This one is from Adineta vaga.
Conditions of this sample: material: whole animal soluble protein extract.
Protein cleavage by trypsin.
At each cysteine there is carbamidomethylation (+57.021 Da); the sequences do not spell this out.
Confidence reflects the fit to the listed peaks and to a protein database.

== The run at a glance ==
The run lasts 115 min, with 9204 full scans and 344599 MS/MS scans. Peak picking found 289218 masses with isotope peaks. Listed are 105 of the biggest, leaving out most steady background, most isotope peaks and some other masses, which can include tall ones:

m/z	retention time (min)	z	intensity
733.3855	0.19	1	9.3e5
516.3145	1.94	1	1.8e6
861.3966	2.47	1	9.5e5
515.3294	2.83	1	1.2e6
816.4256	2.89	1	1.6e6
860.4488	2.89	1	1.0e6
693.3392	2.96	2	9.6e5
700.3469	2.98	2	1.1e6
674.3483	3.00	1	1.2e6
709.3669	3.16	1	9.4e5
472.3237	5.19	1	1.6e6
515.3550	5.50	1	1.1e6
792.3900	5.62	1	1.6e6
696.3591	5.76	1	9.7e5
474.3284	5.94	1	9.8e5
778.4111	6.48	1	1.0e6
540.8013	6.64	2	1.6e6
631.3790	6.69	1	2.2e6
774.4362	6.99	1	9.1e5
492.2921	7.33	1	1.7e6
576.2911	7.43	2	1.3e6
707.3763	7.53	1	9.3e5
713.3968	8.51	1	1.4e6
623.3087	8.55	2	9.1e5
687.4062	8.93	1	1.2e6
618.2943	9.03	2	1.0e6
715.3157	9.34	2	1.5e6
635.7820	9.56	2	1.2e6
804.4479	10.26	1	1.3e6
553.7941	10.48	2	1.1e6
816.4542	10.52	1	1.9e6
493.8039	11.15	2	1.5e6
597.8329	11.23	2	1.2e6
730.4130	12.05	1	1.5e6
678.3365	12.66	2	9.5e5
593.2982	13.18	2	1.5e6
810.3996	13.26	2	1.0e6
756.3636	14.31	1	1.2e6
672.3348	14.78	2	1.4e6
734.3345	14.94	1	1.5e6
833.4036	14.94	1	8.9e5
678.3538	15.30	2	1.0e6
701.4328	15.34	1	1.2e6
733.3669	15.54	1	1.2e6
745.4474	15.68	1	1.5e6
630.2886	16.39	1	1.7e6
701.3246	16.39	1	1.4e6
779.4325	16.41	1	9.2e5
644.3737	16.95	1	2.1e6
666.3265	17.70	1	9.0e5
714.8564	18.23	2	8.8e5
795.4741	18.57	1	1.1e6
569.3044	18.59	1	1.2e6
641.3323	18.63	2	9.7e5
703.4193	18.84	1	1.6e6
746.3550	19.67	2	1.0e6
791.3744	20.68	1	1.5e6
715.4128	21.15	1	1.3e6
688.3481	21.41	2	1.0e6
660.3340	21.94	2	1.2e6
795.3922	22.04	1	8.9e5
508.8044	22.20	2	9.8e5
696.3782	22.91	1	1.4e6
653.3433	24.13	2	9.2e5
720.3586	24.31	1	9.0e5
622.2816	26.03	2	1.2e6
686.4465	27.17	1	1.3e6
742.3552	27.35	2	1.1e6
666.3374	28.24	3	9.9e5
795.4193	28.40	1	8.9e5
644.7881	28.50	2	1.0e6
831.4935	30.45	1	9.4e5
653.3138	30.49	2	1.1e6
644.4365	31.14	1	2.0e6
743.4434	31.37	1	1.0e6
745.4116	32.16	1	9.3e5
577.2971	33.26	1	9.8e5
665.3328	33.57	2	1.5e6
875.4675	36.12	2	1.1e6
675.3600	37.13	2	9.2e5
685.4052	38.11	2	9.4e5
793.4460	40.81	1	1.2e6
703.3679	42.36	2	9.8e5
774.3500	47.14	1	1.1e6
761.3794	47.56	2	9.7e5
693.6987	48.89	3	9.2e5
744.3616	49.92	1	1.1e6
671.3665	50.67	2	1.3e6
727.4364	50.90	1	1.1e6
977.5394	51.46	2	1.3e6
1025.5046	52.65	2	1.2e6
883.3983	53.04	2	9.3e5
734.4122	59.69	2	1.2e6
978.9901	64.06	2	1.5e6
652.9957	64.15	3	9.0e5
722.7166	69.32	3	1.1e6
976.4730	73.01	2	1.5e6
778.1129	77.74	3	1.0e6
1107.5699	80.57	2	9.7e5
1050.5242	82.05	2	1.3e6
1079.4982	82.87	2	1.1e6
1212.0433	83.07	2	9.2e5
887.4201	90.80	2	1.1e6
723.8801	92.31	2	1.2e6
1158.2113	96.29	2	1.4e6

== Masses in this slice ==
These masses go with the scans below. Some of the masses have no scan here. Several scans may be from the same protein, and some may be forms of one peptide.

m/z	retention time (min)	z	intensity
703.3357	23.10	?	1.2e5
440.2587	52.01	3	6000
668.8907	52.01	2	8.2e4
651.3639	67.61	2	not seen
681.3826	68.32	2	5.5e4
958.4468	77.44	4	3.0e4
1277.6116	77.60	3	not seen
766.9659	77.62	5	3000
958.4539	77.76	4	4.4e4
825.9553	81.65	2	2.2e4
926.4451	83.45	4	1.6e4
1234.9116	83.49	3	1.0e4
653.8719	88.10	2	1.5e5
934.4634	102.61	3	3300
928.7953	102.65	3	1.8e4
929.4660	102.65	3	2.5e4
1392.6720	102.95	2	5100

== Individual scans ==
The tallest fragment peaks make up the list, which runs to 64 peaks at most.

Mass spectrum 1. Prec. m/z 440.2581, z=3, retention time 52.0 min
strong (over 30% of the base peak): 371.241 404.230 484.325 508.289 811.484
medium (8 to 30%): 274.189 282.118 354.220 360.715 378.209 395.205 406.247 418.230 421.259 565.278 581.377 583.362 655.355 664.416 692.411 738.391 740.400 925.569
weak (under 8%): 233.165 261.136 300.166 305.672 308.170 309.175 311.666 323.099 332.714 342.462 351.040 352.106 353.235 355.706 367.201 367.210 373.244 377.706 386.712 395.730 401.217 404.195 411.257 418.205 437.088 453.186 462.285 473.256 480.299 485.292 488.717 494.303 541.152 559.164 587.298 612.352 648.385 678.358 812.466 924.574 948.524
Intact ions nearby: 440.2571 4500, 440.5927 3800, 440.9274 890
Marked peaks: 274.189 is y2, 282.118 is b3, 308.170 is internal-HGI, 332.714 is y6++, 354.220 is y3-NH3, 367.210 is a4, 371.241 is y3, 395.205 is b4, 406.247 is y7++, 418.230 is b8++, 421.259 is internal-HGII, 484.325 is y4, 508.289 is b5, 581.377 is y5, 655.355 is b6, 664.416 is y6, 738.391 is b7, 811.484 is y7, 924.574 is y8, 948.524 is b9
Interpretation: SHGIIFT(-h2o)PIPVR (prob. 0.90)
Protein: MPN domain-containing protein (EDS130_LOCUS18358, A0A814LYH0, Adineta ricciae)

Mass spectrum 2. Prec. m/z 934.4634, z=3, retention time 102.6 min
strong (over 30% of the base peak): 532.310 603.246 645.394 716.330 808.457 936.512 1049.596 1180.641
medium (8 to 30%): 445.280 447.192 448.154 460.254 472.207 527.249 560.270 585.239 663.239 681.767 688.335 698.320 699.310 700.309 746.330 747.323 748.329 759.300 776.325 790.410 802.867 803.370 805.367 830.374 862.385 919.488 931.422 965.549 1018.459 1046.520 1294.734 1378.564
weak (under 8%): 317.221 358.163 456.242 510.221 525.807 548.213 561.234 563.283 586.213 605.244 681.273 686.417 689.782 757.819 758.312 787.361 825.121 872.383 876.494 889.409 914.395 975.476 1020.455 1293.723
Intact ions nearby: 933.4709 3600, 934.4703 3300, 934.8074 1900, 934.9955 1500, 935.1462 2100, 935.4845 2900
Marked peaks: 317.221 is y3, 358.163 is b3, 445.280 is y4, 460.254 is y8-NH3++, 472.207 is b4, 532.310 is y5, 585.239 is b5-H2O, 586.213 is b5-NH3, 603.246 is b5, 645.394 is y6, 688.335 is a6, 698.320 is b6-H2O, 699.310 is b6-NH3, 700.309 is b6-NH3 13C, 716.330 is b6, 808.457 is y7, 830.374 is b7, 914.395 is b8-NH3, 919.488 is y8-NH3, 931.422 is b8, 936.512 is y8, 1018.459 is b9, 1049.596 is y9, 1180.641 is y10, 1293.723 is y11, 1294.734 is y11 13C
Interpretation: DLENMINTSM(ox)NDLLMIQYLSQAVK at M+1 (prob. 0.75); else DLENMINTSMNDLLM(ox)IQYLSQAVK at M+1 (prob. 0.25)
Protein: MPN domain-containing protein (EDS130_LOCUS18358, A0A814LYH0, Adineta ricciae)

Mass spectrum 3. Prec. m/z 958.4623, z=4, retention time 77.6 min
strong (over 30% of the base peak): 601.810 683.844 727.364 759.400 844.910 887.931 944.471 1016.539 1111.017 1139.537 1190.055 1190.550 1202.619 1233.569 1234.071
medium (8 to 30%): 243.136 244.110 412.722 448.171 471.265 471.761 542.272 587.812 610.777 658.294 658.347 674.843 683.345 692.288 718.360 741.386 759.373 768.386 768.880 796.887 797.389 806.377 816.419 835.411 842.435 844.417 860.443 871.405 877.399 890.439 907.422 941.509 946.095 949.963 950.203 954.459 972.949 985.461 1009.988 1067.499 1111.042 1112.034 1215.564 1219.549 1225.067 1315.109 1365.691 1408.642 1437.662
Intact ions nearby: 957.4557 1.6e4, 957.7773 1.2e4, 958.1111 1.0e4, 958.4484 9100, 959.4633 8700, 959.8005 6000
Marked peaks: 244.110 is internal-GW, 471.265 is b9-H2O++, 542.272 is y4, 601.810 is b11++, 658.347 is b6, 674.843 is b12-NH3++, 683.345 is b12++, 683.844 is b12++ 13C, 741.386 is b7-H2O, 759.400 is b7, 768.386 is b14-H2O++, 768.880 is b14-NH3++, 796.887 is b15-H2O++, 797.389 is b15-NH3++, 806.377 is y6, 835.411 is y14-H2O++, 842.435 is b8-H2O, 844.417 is y14++, 860.443 is b8, 887.931 is y15++, 941.509 is b9-H2O, 944.471 is y16++, 1016.539 is b10, 1111.017 is y19++, 1139.537 is y20++, 1190.055 is y21++, 1190.550 is y21++ 13C, 1202.619 is b11, 1219.549 is y9, 1225.067 is y22-NH3++, 1233.569 is y22++, 1234.071 is y22++ 13C, 1315.109 is y23++, 1365.691 is b12
Interpretation: KVNSTQTTVGWYSTGADM(ox)ISGANLIHEFYTHETR (prob. 0.90)
Protein: a variant or close relative of MPN domain-containing protein (EDS130_LOCUS18358, A0A814LYH0, Adineta ricciae)

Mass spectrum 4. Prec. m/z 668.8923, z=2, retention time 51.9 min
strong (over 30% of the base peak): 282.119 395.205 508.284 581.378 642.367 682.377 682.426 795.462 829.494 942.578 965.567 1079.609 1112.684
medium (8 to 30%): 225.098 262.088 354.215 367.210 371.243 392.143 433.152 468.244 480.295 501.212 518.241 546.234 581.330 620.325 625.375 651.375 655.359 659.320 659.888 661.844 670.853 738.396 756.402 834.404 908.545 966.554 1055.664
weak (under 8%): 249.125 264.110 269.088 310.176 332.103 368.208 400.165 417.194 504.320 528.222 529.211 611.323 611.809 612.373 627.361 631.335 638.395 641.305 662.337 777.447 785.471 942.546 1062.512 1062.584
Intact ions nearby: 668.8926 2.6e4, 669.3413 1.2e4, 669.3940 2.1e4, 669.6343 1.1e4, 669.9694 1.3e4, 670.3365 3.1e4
Relative to scan 1, this peptide measures about 18.02 Da heavier. Shared peaks include scan 1's b3, b4, b5, b6, y3 and y5. Shifted by that mass: that scan's b7 to 756.402, y6 to 682.426, y7 to 829.494, y8 to 942.578.
Marked peaks: 225.098 is b2, 249.125 is internal-FT, 264.110 is b3-H2O, 282.119 is b3, 354.215 is y3-NH3, 367.210 is a4, 371.243 is y3, 395.205 is b4, 480.295 is a5, 508.284 is b5, 581.378 is y5, 625.375 is y11++, 627.361 is a6, 655.359 is b6, 659.888 is prec-H2O++, 682.426 is y6, 738.396 is b7-H2O, 756.402 is b7, 829.494 is y7, 942.578 is y8, 1055.664 is y9, 1112.684 is y10
Interpretation: SHGIIFTPIPVR (prob. 0.99)
Protein: MPN domain-containing protein (EDS130_LOCUS18358, A0A814LYH0, Adineta ricciae)

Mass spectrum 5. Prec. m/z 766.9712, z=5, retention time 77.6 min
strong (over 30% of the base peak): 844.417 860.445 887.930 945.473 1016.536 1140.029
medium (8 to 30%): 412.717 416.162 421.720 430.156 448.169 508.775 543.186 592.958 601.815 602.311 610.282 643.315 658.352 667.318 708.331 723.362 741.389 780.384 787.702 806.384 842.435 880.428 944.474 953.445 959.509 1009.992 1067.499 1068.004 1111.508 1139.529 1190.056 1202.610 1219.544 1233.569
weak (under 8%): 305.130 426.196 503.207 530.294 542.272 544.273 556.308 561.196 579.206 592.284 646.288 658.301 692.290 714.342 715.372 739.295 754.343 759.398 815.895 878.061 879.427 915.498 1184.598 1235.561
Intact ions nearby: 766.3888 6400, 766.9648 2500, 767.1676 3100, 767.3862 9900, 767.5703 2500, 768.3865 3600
The same neutral mass as scan 3, at another charge and at about the same time. The peaks in common include scan 3's y6, y9, y14++, y15++, y16++, y20++, y21++ and y22++.
Marked peaks: 421.720 is b8-H2O++, 508.775 is b10++, 530.294 is b5, 542.272 is y4, 544.273 is y13+++, 592.284 is y15+++, 601.815 is b11++, 602.311 is b11++ 13C, 610.282 is y9++, 643.315 is y5, 658.301 is y10-NH3++, 658.352 is b6, 723.362 is y11++, 741.389 is b7-H2O, 759.398 is b7, 780.384 is y12++, 806.384 is y6, 815.895 is y13++, 842.435 is b8-H2O, 844.417 is y14++, 860.445 is b8, 879.427 is y15-NH3++, 887.930 is y15++, 944.474 is y16++, 953.445 is y7, 959.509 is b9, 1016.536 is b10, 1139.529 is y20++, 1140.029 is y20++ 13C, 1184.598 is b11-H2O, 1190.056 is y21++, 1202.610 is b11, 1219.544 is y9, 1233.569 is y22++
Interpretation: KVNSTQTTVGWYSTGADM(ox)ISGANLIHEFYTHETR (prob. 0.99)
Protein: a variant or close relative of MPN domain-containing protein (EDS130_LOCUS18358, A0A814LYH0, Adineta ricciae)

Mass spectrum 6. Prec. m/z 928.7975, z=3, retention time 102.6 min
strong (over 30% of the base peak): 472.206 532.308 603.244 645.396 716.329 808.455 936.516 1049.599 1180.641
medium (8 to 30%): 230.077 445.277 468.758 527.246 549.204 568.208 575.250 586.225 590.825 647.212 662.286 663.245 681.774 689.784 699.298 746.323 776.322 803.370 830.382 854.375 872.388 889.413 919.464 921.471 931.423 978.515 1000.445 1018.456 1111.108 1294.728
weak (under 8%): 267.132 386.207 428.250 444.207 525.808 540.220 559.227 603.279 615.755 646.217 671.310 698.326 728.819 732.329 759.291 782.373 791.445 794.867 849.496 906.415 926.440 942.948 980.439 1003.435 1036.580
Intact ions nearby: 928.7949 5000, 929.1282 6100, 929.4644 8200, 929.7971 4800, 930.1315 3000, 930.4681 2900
Marked peaks: 230.077 is internal-ND, 386.207 is internal-SQAV, 428.250 is y4-NH3, 444.207 is a4, 445.277 is y4, 468.758 is y8++, 472.206 is b4, 532.308 is y5, 575.250 is a5, 586.225 is b5-NH3, 590.825 is y10++, 603.244 is b5, 645.396 is y6, 698.326 is b6-H2O, 699.298 is b6-NH3, 716.329 is b6, 808.455 is y7, 830.382 is b7, 931.423 is b8, 936.516 is y8, 1000.445 is b9-H2O, 1018.456 is b9, 1049.599 is y9, 1180.641 is y10
Interpretation: DLENMINTSMNDLLMIQYLSQAVK (prob. 0.99)
Protein: MPN domain-containing protein (EDS130_LOCUS18358, A0A814LYH0, Adineta ricciae)

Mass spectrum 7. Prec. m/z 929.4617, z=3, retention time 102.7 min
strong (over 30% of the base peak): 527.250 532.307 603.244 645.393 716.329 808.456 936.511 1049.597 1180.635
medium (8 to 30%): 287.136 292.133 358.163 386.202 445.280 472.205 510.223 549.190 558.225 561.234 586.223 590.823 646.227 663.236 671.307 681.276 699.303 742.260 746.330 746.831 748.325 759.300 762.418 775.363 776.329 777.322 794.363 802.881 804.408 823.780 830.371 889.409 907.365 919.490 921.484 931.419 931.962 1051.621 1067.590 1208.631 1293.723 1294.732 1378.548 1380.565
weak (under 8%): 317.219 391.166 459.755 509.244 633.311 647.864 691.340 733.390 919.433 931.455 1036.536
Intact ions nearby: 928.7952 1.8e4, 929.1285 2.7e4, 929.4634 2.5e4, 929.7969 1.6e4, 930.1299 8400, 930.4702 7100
Marked peaks: 287.136 is internal-SQA, 317.219 is y3, 358.163 is b3, 386.202 is internal-SQAV, 445.280 is y4, 459.755 is y8-H2O++, 472.205 is b4, 532.307 is y5, 586.223 is b5-NH3, 590.823 is y10++, 603.244 is b5, 645.393 is y6, 808.456 is y7, 919.490 is y8-NH3, 936.511 is y8, 1049.597 is y9, 1180.635 is y10, 1293.723 is y11, 1294.732 is y11 13C
Interpretation: DLENMVNTSM(ox)NDLLMIQYLSQAVK (prob. 0.90)
Protein: a variant or close relative of MPN domain-containing protein (EDS130_LOCUS18358, A0A814LYH0, Adineta ricciae)

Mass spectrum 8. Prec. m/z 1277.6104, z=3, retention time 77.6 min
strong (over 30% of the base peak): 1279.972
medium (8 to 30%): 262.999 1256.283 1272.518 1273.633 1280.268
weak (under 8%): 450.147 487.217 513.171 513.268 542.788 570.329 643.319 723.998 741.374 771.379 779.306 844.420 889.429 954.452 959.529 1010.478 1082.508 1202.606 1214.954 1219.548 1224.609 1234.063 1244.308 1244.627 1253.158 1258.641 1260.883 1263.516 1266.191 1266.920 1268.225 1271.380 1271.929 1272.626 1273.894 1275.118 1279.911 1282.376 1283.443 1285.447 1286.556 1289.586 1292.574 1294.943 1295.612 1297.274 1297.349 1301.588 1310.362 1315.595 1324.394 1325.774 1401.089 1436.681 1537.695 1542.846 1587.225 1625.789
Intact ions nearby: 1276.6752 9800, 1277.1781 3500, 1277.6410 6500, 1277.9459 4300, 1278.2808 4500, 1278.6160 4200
Same neutral mass as scan 5, at another charge and at about the same time. Shared peaks include scan 5's b9, b11, y5, y9 and y14++.
Marked peaks: 513.268 is b5-NH3, 643.319 is y5, 771.379 is y12-H2O++, 844.420 is y14++, 959.529 is b9, 1082.508 is y8, 1202.606 is b11, 1219.548 is y9, 1256.283 is prec-CH4SO+++, 1271.929 is prec-NH3+++, 1315.595 is y10-NH3, 1436.681 is y25++, 1587.225 is y28++
Interpretation: KVNSTQTTVGWYSTGADM(ox)ISGANLIHEFYTHETR (prob. 0.60); else something else (prob. 0.40)
Protein: a variant or close relative of MPN domain-containing protein (EDS130_LOCUS18358, A0A814LYH0, Adineta ricciae), if the peptide is right

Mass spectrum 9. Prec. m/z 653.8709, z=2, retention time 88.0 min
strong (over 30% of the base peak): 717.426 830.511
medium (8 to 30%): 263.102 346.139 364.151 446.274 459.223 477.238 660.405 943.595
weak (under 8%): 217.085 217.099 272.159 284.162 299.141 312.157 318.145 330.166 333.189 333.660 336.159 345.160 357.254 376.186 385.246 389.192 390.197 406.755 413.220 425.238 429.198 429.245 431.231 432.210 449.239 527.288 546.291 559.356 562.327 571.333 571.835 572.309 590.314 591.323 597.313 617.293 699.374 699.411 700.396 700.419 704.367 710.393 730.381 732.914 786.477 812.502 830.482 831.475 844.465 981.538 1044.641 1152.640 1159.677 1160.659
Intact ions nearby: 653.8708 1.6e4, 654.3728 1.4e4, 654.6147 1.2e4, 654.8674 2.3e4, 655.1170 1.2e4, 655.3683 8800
Marked peaks: 263.102 is b2, 272.159 is internal-LGT, 312.157 is internal-DTI-H2O, 330.166 is internal-DTI, 333.189 is y3, 336.159 is a3, 346.139 is b3-H2O, 364.151 is b3, 385.246 is internal-TILG, 406.755 is y8-H2O++, 429.245 is y4-NH3, 446.274 is y4, 449.239 is a4, 459.223 is b4-H2O, 477.238 is b4, 559.356 is y5, 562.327 is a5, 571.333 is y11-H2O++, 572.309 is b5-H2O, 590.314 is b5, 660.405 is y6, 699.411 is y7-H2O, 700.396 is y7-NH3, 717.426 is y7, 730.381 is b7-H2O, 812.502 is y8-H2O, 830.511 is y8, 943.595 is y9, 1044.641 is y10, 1159.677 is y11
Interpretation: FDTILGTLLGTR (prob. 0.99)
Protein: MPN domain-containing protein (EDS130_LOCUS18358, A0A814LYH0, Adineta ricciae)
Apparently also in the isolation window: HGPHPASLIALQQISELLLPHTSR, charge 4, m/z 654.61; its peaks: 429.198 is b4, 597.313 is y5, 710.393 is y6, 1152.640 is y10

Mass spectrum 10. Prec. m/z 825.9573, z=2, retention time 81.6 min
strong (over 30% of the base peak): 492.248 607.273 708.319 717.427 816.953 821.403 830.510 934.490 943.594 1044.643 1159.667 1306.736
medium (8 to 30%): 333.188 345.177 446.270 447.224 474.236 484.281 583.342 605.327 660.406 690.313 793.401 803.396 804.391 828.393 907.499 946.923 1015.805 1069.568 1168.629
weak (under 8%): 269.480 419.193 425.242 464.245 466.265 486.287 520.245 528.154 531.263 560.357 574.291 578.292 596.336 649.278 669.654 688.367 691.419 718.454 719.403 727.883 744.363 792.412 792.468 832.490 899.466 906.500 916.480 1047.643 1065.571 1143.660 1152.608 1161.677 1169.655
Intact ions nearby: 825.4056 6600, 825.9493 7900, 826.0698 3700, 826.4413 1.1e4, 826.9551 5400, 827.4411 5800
Relative to scan 9, the neutral mass is about 344.17 Da heavier. Recurring here: scan 9's y3, y4, y6, y7, y8, y9, y10 and y11. Shifted by that mass: that scan's b2 to 607.273 (b5 here), b3 to 708.319 (b6 here), b4 to 821.403 (b7 here), b5 to 934.490 (b8 here).
Marked peaks: 333.188 is y3, 345.177 is b3, 446.270 is y4, 474.236 is b4-H2O, 492.248 is b4, 607.273 is b5, 660.406 is y6, 690.313 is b6-H2O, 708.319 is b6, 717.427 is y7, 803.396 is b7-H2O, 816.953 is prec-H2O++, 821.403 is b7, 830.510 is y8, 906.500 is a8, 916.480 is b8-H2O, 934.490 is b8, 943.594 is y9, 1044.643 is y10, 1159.667 is y11, 1306.736 is y12
Interpretation: SEKFDTILGTLLGTR (prob. 0.99)
Protein: MPN domain-containing protein (EDS130_LOCUS18358, A0A814LYH0, Adineta ricciae)

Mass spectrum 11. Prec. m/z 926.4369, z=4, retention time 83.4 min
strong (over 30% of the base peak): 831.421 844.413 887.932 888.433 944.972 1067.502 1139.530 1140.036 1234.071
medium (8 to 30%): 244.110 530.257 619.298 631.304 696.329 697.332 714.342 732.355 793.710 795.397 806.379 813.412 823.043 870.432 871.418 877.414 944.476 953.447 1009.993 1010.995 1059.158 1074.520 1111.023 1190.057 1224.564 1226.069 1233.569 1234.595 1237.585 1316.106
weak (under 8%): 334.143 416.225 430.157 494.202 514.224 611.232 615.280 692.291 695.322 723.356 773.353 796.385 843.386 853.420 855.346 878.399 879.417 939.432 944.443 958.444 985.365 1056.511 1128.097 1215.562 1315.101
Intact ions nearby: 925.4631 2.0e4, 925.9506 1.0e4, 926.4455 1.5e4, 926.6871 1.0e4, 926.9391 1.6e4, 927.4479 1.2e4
Compared with scan 5, the neutral mass is about 128.10 Da lighter. Recurring here: that scan's y7, y11++, y14++, y15++, y16++, y20++, y21++ and y22++. Shifted by that mass: that scan's b6 to 530.257 (b5 here), b7 to 631.304 (b6 here), b8 to 732.355 (b7 here), b9 to 831.421 (b8 here), b11 to 1074.520 (b10 here).
Marked peaks: 244.110 is internal-GW, 494.202 is internal-GWYS, 530.257 is b5, 631.304 is b6, 714.342 is b7-H2O, 723.356 is y11++, 732.355 is b7, 793.710 is y21+++, 806.379 is y6, 813.412 is b8-H2O, 831.421 is b8, 844.413 is y14++, 870.432 is b9-H2O, 871.418 is b9-NH3, 879.417 is y15-NH3++, 887.932 is y15++, 888.433 is y15++ 13C, 944.476 is y16++, 944.972 is y16++ 13C, 953.447 is y7, 1056.511 is b10-H2O, 1074.520 is b10, 1111.023 is y19++, 1139.530 is y20++, 1140.036 is y20++ 13C, 1190.057 is y21++, 1224.564 is y22-H2O++, 1233.569 is y22++, 1234.071 is y22++ 13C, 1237.585 is b11, 1315.101 is y23++
Interpretation: VNSTQTTVGWYSTGADM(ox)ISGANLIHEFYTHETR (prob. 0.99)
Protein: a variant or close relative of MPN domain-containing protein (EDS130_LOCUS18358, A0A814LYH0, Adineta ricciae)

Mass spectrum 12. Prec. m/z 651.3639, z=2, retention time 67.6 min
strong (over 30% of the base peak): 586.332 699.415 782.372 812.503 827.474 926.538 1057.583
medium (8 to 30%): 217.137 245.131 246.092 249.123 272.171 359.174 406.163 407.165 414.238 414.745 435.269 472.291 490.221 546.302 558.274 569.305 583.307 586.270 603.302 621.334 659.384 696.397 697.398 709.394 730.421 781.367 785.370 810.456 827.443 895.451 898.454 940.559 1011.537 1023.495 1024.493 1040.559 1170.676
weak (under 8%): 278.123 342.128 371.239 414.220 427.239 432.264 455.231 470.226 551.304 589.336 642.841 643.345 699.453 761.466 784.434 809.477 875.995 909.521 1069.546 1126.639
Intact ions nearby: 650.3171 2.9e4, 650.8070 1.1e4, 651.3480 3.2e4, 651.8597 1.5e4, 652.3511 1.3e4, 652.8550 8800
Marked peaks: 217.137 is a2, 245.131 is b2, 246.092 is internal-MN, 272.171 is y2, 359.174 is internal-LMN, 371.239 is y3, 472.291 is y4, 490.221 is b4, 569.305 is y5-NH3, 586.270 is b5-NH3, 586.332 is y5, 603.302 is b5, 642.841 is prec-NH3++, 643.345 is prec-NH3++ 13C, 699.415 is y6, 812.503 is y7, 909.521 is y8-NH3, 926.538 is y8, 1040.559 is y9-NH3, 1057.583 is y9, 1170.676 is y10
Interpretation: MLMNLINTVPR (prob. 0.90)
Protein: MPN domain-containing protein (EDS130_LOCUS18358, A0A814LYH0, Adineta ricciae)

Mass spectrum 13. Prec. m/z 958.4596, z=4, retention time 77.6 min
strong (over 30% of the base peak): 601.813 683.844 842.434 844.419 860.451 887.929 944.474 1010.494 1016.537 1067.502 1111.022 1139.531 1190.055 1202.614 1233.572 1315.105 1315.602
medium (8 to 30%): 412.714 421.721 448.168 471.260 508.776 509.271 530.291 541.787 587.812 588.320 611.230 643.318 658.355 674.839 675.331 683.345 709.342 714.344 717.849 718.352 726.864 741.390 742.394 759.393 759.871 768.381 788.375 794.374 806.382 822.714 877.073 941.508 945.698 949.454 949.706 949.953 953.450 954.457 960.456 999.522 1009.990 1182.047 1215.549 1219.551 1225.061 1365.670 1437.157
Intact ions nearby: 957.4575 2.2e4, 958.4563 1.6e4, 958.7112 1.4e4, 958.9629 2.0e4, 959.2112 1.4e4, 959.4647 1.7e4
Same neutral mass as scan 5, in a different charge state and at about the same time. The peaks in common include that scan's y7, y9, y14++, y15++, y16++, y20++, y21++ and y22++.
Marked peaks: 421.721 is b8-H2O++, 471.260 is b9-H2O++, 508.776 is b10++, 530.291 is b5, 601.813 is b11++, 643.318 is y5, 658.355 is b6, 674.839 is b12-NH3++, 683.345 is b12++, 717.849 is b13-H2O++, 718.352 is b13-NH3++, 726.864 is b13++, 741.390 is b7-H2O, 759.393 is b7, 768.381 is b14-H2O++, 788.375 is y6-H2O, 806.382 is y6, 822.714 is y22+++, 842.434 is b8-H2O, 844.419 is y14++, 860.451 is b8, 877.073 is y23+++, 887.929 is y15++, 941.508 is b9-H2O, 944.474 is y16++, 953.450 is y7, 999.522 is b10-NH3, 1016.537 is b10, 1111.022 is y19++, 1139.531 is y20++, 1190.055 is y21++, 1202.614 is b11, 1219.551 is y9, 1225.061 is y22-NH3++, 1233.572 is y22++, 1315.105 is y23++, 1315.602 is y10-NH3, 1365.670 is b12
Interpretation: KVNSTQTTVGWYSTGADM(ox)ISGANLIHEFYTHETR (prob. 0.99)
Protein: a variant or close relative of MPN domain-containing protein (EDS130_LOCUS18358, A0A814LYH0, Adineta ricciae)

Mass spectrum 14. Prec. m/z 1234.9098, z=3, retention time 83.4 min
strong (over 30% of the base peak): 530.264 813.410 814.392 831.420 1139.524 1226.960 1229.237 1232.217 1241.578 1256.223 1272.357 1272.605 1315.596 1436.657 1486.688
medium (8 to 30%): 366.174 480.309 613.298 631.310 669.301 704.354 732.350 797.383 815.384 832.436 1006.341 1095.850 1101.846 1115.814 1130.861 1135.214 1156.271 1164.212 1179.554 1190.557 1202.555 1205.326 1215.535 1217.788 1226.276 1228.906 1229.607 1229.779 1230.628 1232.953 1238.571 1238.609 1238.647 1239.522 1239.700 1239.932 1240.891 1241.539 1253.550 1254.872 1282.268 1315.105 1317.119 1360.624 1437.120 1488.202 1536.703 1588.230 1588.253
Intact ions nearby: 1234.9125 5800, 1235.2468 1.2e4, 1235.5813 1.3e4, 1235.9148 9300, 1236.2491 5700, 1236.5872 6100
Same neutral mass as scan 11, at another charge and at about the same time. Shared peaks include that scan's b5, b6, b7, b8, y20++ and y23++.
Marked peaks: 530.264 is b5, 613.298 is b6-H2O, 631.310 is b6, 704.354 is a7, 732.350 is b7, 813.410 is b8-H2O, 814.392 is b8-NH3, 831.420 is b8, 1139.524 is y20++, 1228.906 is prec-H2O+++, 1229.237 is prec-NH3+++, 1315.105 is y23++, 1315.596 is y10-NH3, 1436.657 is y25++, 1536.703 is y27++
Interpretation: VNSTQTTVGWYSTGADM(ox)ISGANLIHEFYTHETR (prob. 0.60); else something else (prob. 0.40)
Protein: a variant or close relative of MPN domain-containing protein (EDS130_LOCUS18358, A0A814LYH0, Adineta ricciae), if the peptide is right

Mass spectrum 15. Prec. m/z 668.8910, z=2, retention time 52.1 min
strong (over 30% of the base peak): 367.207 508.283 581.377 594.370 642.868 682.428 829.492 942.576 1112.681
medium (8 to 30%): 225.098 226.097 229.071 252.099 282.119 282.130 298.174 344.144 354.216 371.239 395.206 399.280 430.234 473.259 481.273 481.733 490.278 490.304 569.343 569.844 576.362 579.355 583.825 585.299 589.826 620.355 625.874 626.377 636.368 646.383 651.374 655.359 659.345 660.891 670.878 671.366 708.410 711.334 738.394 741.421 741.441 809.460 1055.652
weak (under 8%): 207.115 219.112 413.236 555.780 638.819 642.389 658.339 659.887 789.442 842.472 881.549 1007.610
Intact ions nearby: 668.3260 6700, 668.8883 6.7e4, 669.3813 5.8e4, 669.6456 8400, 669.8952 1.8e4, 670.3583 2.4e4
Same precursor as scan 4 and at about the same time. Shared peaks include scan 4's b6, y3, y5, y6, y7, y8, y9 and y10.
Marked peaks: 225.098 is b2, 282.119 is b3, 354.216 is y3-NH3, 367.207 is a4, 371.239 is y3, 395.206 is b4, 490.278 is b5-H2O, 508.283 is b5, 581.377 is y5, 655.359 is b6, 659.887 is prec-H2O++, 682.428 is y6, 738.394 is b7-H2O, 829.492 is y7, 942.576 is y8, 1055.652 is y9, 1112.681 is y10
Interpretation: SHGIIFTPIPVR (prob. 0.99)
Protein: MPN domain-containing protein (EDS130_LOCUS18358, A0A814LYH0, Adineta ricciae)

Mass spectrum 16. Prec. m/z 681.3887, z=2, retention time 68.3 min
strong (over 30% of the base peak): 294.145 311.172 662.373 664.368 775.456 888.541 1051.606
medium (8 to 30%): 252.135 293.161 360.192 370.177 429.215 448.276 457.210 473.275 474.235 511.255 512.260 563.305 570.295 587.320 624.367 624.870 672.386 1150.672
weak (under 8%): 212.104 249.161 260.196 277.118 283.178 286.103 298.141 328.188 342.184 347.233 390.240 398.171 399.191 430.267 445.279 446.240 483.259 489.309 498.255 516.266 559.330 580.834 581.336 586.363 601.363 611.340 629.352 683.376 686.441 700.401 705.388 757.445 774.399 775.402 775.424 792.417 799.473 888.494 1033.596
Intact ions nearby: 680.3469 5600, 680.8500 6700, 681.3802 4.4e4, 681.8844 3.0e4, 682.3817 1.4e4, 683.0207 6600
Marked peaks: 212.104 is b2, 260.196 is y2, 283.178 is a3, 293.161 is b3-H2O, 294.145 is b3-NH3, 311.172 is b3, 328.188 is internal-LVD, 347.233 is y3, 360.192 is internal-PVY, 390.240 is internal-YLL, 430.267 is y4-H2O, 446.240 is a4, 448.276 is y4, 457.210 is b4-NH3, 473.275 is internal-PVYL, 474.235 is b4, 489.309 is internal-VYLL, 563.305 is y5, 570.295 is b5-NH3, 586.363 is internal-PVYLL, 587.320 is b5, 624.367 is y11++, 624.870 is y11++ 13C, 662.373 is y6, 672.386 is prec-H2O++, 683.376 is b6-NH3, 700.401 is b6, 757.445 is y7-H2O, 775.456 is y7, 799.473 is b7, 888.541 is y8, 1033.596 is y9-H2O, 1051.606 is y9, 1150.672 is y10
Interpretation: NPVYLLVDTSLK (prob. 0.99)
Protein: MPN domain-containing protein (EDS130_LOCUS18358, A0A814LYH0, Adineta ricciae)

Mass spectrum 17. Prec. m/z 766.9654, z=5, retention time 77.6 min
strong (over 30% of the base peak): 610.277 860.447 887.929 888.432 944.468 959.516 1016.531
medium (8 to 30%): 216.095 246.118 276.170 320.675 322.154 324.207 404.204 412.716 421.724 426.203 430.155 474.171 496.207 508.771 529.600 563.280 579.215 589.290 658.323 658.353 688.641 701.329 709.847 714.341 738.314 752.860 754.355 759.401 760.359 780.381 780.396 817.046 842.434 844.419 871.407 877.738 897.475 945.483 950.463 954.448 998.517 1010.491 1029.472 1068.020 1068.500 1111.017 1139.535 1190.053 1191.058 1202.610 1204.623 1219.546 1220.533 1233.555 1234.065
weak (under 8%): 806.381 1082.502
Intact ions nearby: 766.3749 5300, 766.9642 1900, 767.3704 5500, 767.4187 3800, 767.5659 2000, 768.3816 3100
The same neutral mass as scan 13, at another charge and at about the same time. The peaks in common include scan 13's y9, y14++, y15++, y16++, y19++, y20++, y21++ and y22++.
Marked peaks: 276.170 is y2, 320.675 is b6-H2O++, 324.207 is b3-H2O, 421.724 is b8-H2O++, 508.771 is b10++, 563.280 is y14+++, 610.277 is y9++, 658.353 is b6, 759.401 is b7, 780.381 is y12++, 806.381 is y6, 842.434 is b8-H2O, 844.419 is y14++, 860.447 is b8, 887.929 is y15++, 888.432 is y15++ 13C, 944.468 is y16++, 959.516 is b9, 998.517 is b10-H2O, 1016.531 is b10, 1082.502 is y8, 1111.017 is y19++, 1139.535 is y20++, 1190.053 is y21++, 1202.610 is b11, 1219.546 is y9, 1233.555 is y22++, 1234.065 is y22++ 13C
Interpretation: KVNSTQTTVGWYSTGADM(ox)ISGANLIHEFYTHETR (prob. 0.99)
Protein: a variant or close relative of MPN domain-containing protein (EDS130_LOCUS18358, A0A814LYH0, Adineta ricciae)

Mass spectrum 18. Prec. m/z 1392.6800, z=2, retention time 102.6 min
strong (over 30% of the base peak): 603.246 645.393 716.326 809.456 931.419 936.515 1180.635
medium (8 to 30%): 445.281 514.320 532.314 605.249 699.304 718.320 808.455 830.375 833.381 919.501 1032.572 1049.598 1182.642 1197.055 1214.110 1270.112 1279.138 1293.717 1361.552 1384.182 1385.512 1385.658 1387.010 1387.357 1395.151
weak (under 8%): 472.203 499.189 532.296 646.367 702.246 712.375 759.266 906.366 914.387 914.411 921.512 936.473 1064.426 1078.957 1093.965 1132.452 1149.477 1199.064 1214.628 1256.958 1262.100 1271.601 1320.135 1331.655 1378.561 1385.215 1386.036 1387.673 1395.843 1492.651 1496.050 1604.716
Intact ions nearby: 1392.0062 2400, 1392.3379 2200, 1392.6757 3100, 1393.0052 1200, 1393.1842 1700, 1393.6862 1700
The same neutral mass as scan 6, in a different charge state and at about the same time. Recurring here: scan 6's b8, y4, y5, y6, y7, y8, y9 and y10.
Marked peaks: 445.281 is y4, 472.203 is b4, 532.314 is y5, 603.246 is b5, 645.393 is y6, 699.304 is b6-NH3, 716.326 is b6, 808.455 is y7, 830.375 is b7, 914.387 is b8-NH3, 919.501 is y8-NH3, 931.419 is b8, 936.515 is y8, 1032.572 is y9-NH3, 1049.598 is y9, 1132.452 is b10-NH3, 1149.477 is b10, 1180.635 is y10, 1214.110 is y21++, 1270.112 is y22-NH3++, 1293.717 is y11, 1361.552 is b12-NH3, 1378.561 is b12, 1384.182 is prec-NH3++, 1604.716 is b14
Interpretation: DLENMINTSMNDLLMIQYLSQAVK (prob. 0.99)
Protein: MPN domain-containing protein (EDS130_LOCUS18358, A0A814LYH0, Adineta ricciae)

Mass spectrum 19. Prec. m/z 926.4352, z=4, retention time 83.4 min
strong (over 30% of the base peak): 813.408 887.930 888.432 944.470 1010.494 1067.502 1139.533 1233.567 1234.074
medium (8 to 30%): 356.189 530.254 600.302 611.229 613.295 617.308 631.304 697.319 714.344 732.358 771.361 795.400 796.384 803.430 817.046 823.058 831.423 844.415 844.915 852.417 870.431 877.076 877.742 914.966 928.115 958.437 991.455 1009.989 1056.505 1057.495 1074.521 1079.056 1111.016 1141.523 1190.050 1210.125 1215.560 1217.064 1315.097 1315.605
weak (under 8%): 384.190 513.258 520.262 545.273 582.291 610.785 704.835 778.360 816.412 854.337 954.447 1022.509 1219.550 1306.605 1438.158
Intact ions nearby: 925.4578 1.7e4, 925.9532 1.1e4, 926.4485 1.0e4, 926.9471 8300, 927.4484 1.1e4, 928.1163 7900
Same precursor as scan 11 and at about the same time. Recurring here: scan 11's y14++, y15++, y16++, y19++, y20++, y21++, y22++ and y23++.
Marked peaks: 384.190 is b4-H2O, 530.254 is b5, 613.295 is b6-H2O, 631.304 is b6, 714.344 is b7-H2O, 732.358 is b7, 803.430 is a8, 813.408 is b8-H2O, 831.423 is b8, 844.415 is y14++, 844.915 is y14++ 13C, 870.431 is b9-H2O, 877.076 is y23+++, 887.930 is y15++, 888.432 is b9, 944.470 is y16++, 1056.505 is b10-H2O, 1057.495 is b10-NH3, 1074.521 is b10, 1111.016 is y19++, 1139.533 is y20++, 1190.050 is y21++, 1219.550 is y9, 1233.567 is y22++, 1234.074 is y22++ 13C, 1306.605 is b12-H2O, 1315.097 is y23++, 1315.605 is y10-NH3
Interpretation: VNSTQTTVGWYSTGADM(ox)ISGANLIHEFYTHETR (prob. 0.90)
Protein: a variant or close relative of MPN domain-containing protein (EDS130_LOCUS18358, A0A814LYH0, Adineta ricciae)

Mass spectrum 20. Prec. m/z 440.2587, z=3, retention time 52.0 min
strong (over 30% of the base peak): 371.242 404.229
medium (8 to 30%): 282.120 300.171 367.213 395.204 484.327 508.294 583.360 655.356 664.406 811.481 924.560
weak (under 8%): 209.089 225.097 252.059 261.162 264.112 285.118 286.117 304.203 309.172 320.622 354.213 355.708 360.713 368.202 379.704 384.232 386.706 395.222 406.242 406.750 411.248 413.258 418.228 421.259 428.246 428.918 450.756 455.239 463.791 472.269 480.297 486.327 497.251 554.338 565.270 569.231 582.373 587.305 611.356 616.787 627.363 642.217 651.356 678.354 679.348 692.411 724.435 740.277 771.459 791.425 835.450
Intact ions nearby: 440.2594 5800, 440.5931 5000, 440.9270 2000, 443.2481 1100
Same precursor as scan 1 and at about the same time. Recurring here: scan 1's b6, b8++, y3, y4, y6, y7, y7++ and y8.
Marked peaks: 225.097 is b2, 261.162 is internal-IF, 264.112 is b3-H2O, 282.120 is b3, 354.213 is y3-NH3, 371.242 is y3, 395.204 is b4, 406.242 is y7++, 411.248 is y11+++, 418.228 is b8++, 421.259 is internal-HGII, 480.297 is a5, 484.327 is y4, 508.294 is b5, 627.363 is a6, 655.356 is b6, 664.406 is y6, 811.481 is y7, 835.450 is b8, 924.560 is y8
Interpretation: SHGIIFT(-h2o)PIPVR (prob. 0.85); else something else (prob. 0.15)
Protein: MPN domain-containing protein (EDS130_LOCUS18358, A0A814LYH0, Adineta ricciae)

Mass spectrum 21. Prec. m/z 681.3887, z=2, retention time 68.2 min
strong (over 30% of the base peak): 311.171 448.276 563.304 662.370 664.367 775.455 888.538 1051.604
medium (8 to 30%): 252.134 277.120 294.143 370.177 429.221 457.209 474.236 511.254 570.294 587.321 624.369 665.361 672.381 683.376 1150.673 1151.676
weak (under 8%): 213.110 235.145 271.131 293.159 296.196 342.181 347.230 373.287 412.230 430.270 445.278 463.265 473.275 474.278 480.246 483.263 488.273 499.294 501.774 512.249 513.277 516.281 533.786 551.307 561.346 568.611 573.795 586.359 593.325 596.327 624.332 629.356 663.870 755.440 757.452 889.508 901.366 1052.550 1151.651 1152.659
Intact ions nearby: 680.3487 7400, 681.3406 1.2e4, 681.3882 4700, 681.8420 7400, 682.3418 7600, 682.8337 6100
Same precursor as scan 16 and at about the same time. The peaks in common include that scan's y4, y5, y6, y7, y8, y9, y10 and y11++.
Marked peaks: 293.159 is b3-H2O, 294.143 is b3-NH3, 311.171 is b3, 347.230 is y3, 430.270 is y4-H2O, 448.276 is y4, 457.209 is b4-NH3, 473.275 is internal-PVYL, 474.236 is b4, 563.304 is y5, 570.294 is b5-NH3, 586.359 is internal-PVYLL, 587.321 is b5, 624.369 is y11++, 662.370 is y6, 672.381 is prec-H2O++, 683.376 is b6-NH3, 757.452 is y7-H2O, 775.455 is y7, 888.538 is y8, 1051.604 is y9, 1150.673 is y10, 1151.676 is y10 13C
Interpretation: NPVYLLVDTSLK (prob. 0.99)
Protein: MPN domain-containing protein (EDS130_LOCUS18358, A0A814LYH0, Adineta ricciae)

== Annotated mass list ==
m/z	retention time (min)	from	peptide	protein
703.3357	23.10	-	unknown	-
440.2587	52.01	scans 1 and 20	SHGIIFT(-h2o)PIPVR	MPN domain-containing protein (A0A814LYH0)
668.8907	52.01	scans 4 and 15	SHGIIFTPIPVR	MPN domain-containing protein (A0A814LYH0)
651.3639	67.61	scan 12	MLMNLINTVPR	MPN domain-containing protein (A0A814LYH0)
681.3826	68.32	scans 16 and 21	NPVYLLVDTSLK	MPN domain-containing protein (A0A814LYH0)
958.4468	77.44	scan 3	KVNSTQTTVGWYSTGADM(ox)ISGANLIHEFYTHETR	a variant or close relative of MPN domain-containing protein (A0A814LYH0)
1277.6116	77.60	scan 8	KVNSTQTTVGWYSTGADM(ox)ISGANLIHEFYTHETR (uncertain)	a variant or close relative of MPN domain-containing protein (A0A814LYH0), if the peptide is right
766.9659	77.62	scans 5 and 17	KVNSTQTTVGWYSTGADM(ox)ISGANLIHEFYTHETR	a variant or close relative of MPN domain-containing protein (A0A814LYH0)
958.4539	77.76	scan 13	KVNSTQTTVGWYSTGADM(ox)ISGANLIHEFYTHETR	a variant or close relative of MPN domain-containing protein (A0A814LYH0)
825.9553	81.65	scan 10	SEKFDTILGTLLGTR	MPN domain-containing protein (A0A814LYH0)
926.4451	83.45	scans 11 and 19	VNSTQTTVGWYSTGADM(ox)ISGANLIHEFYTHETR	a variant or close relative of MPN domain-containing protein (A0A814LYH0)
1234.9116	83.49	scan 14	VNSTQTTVGWYSTGADM(ox)ISGANLIHEFYTHETR (uncertain)	a variant or close relative of MPN domain-containing protein (A0A814LYH0), if the peptide is right
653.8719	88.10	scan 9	FDTILGTLLGTR	MPN domain-containing protein (A0A814LYH0)
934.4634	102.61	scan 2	DLENMINTSM(ox)NDLLMIQYLSQAVK at M+1 (site uncertain)	MPN domain-containing protein (A0A814LYH0)
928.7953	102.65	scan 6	DLENMINTSMNDLLMIQYLSQAVK	MPN domain-containing protein (A0A814LYH0)
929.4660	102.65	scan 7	DLENMVNTSM(ox)NDLLMIQYLSQAVK	a variant or close relative of MPN domain-containing protein (A0A814LYH0)
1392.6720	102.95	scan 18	DLENMINTSMNDLLMIQYLSQAVK	MPN domain-containing protein (A0A814LYH0)

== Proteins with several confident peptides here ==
- Scans 1, 2, 3, 4, 5, 6, 7, 9, 10, 11, 12, 13, 15, 16, 17, 18, 19, 20 and 21: 9 peptides of MPN domain-containing protein (EDS130_LOCUS18358, A0A814LYH0, Adineta ricciae) or of its close relatives. Scans 8 and 14 may belong here too.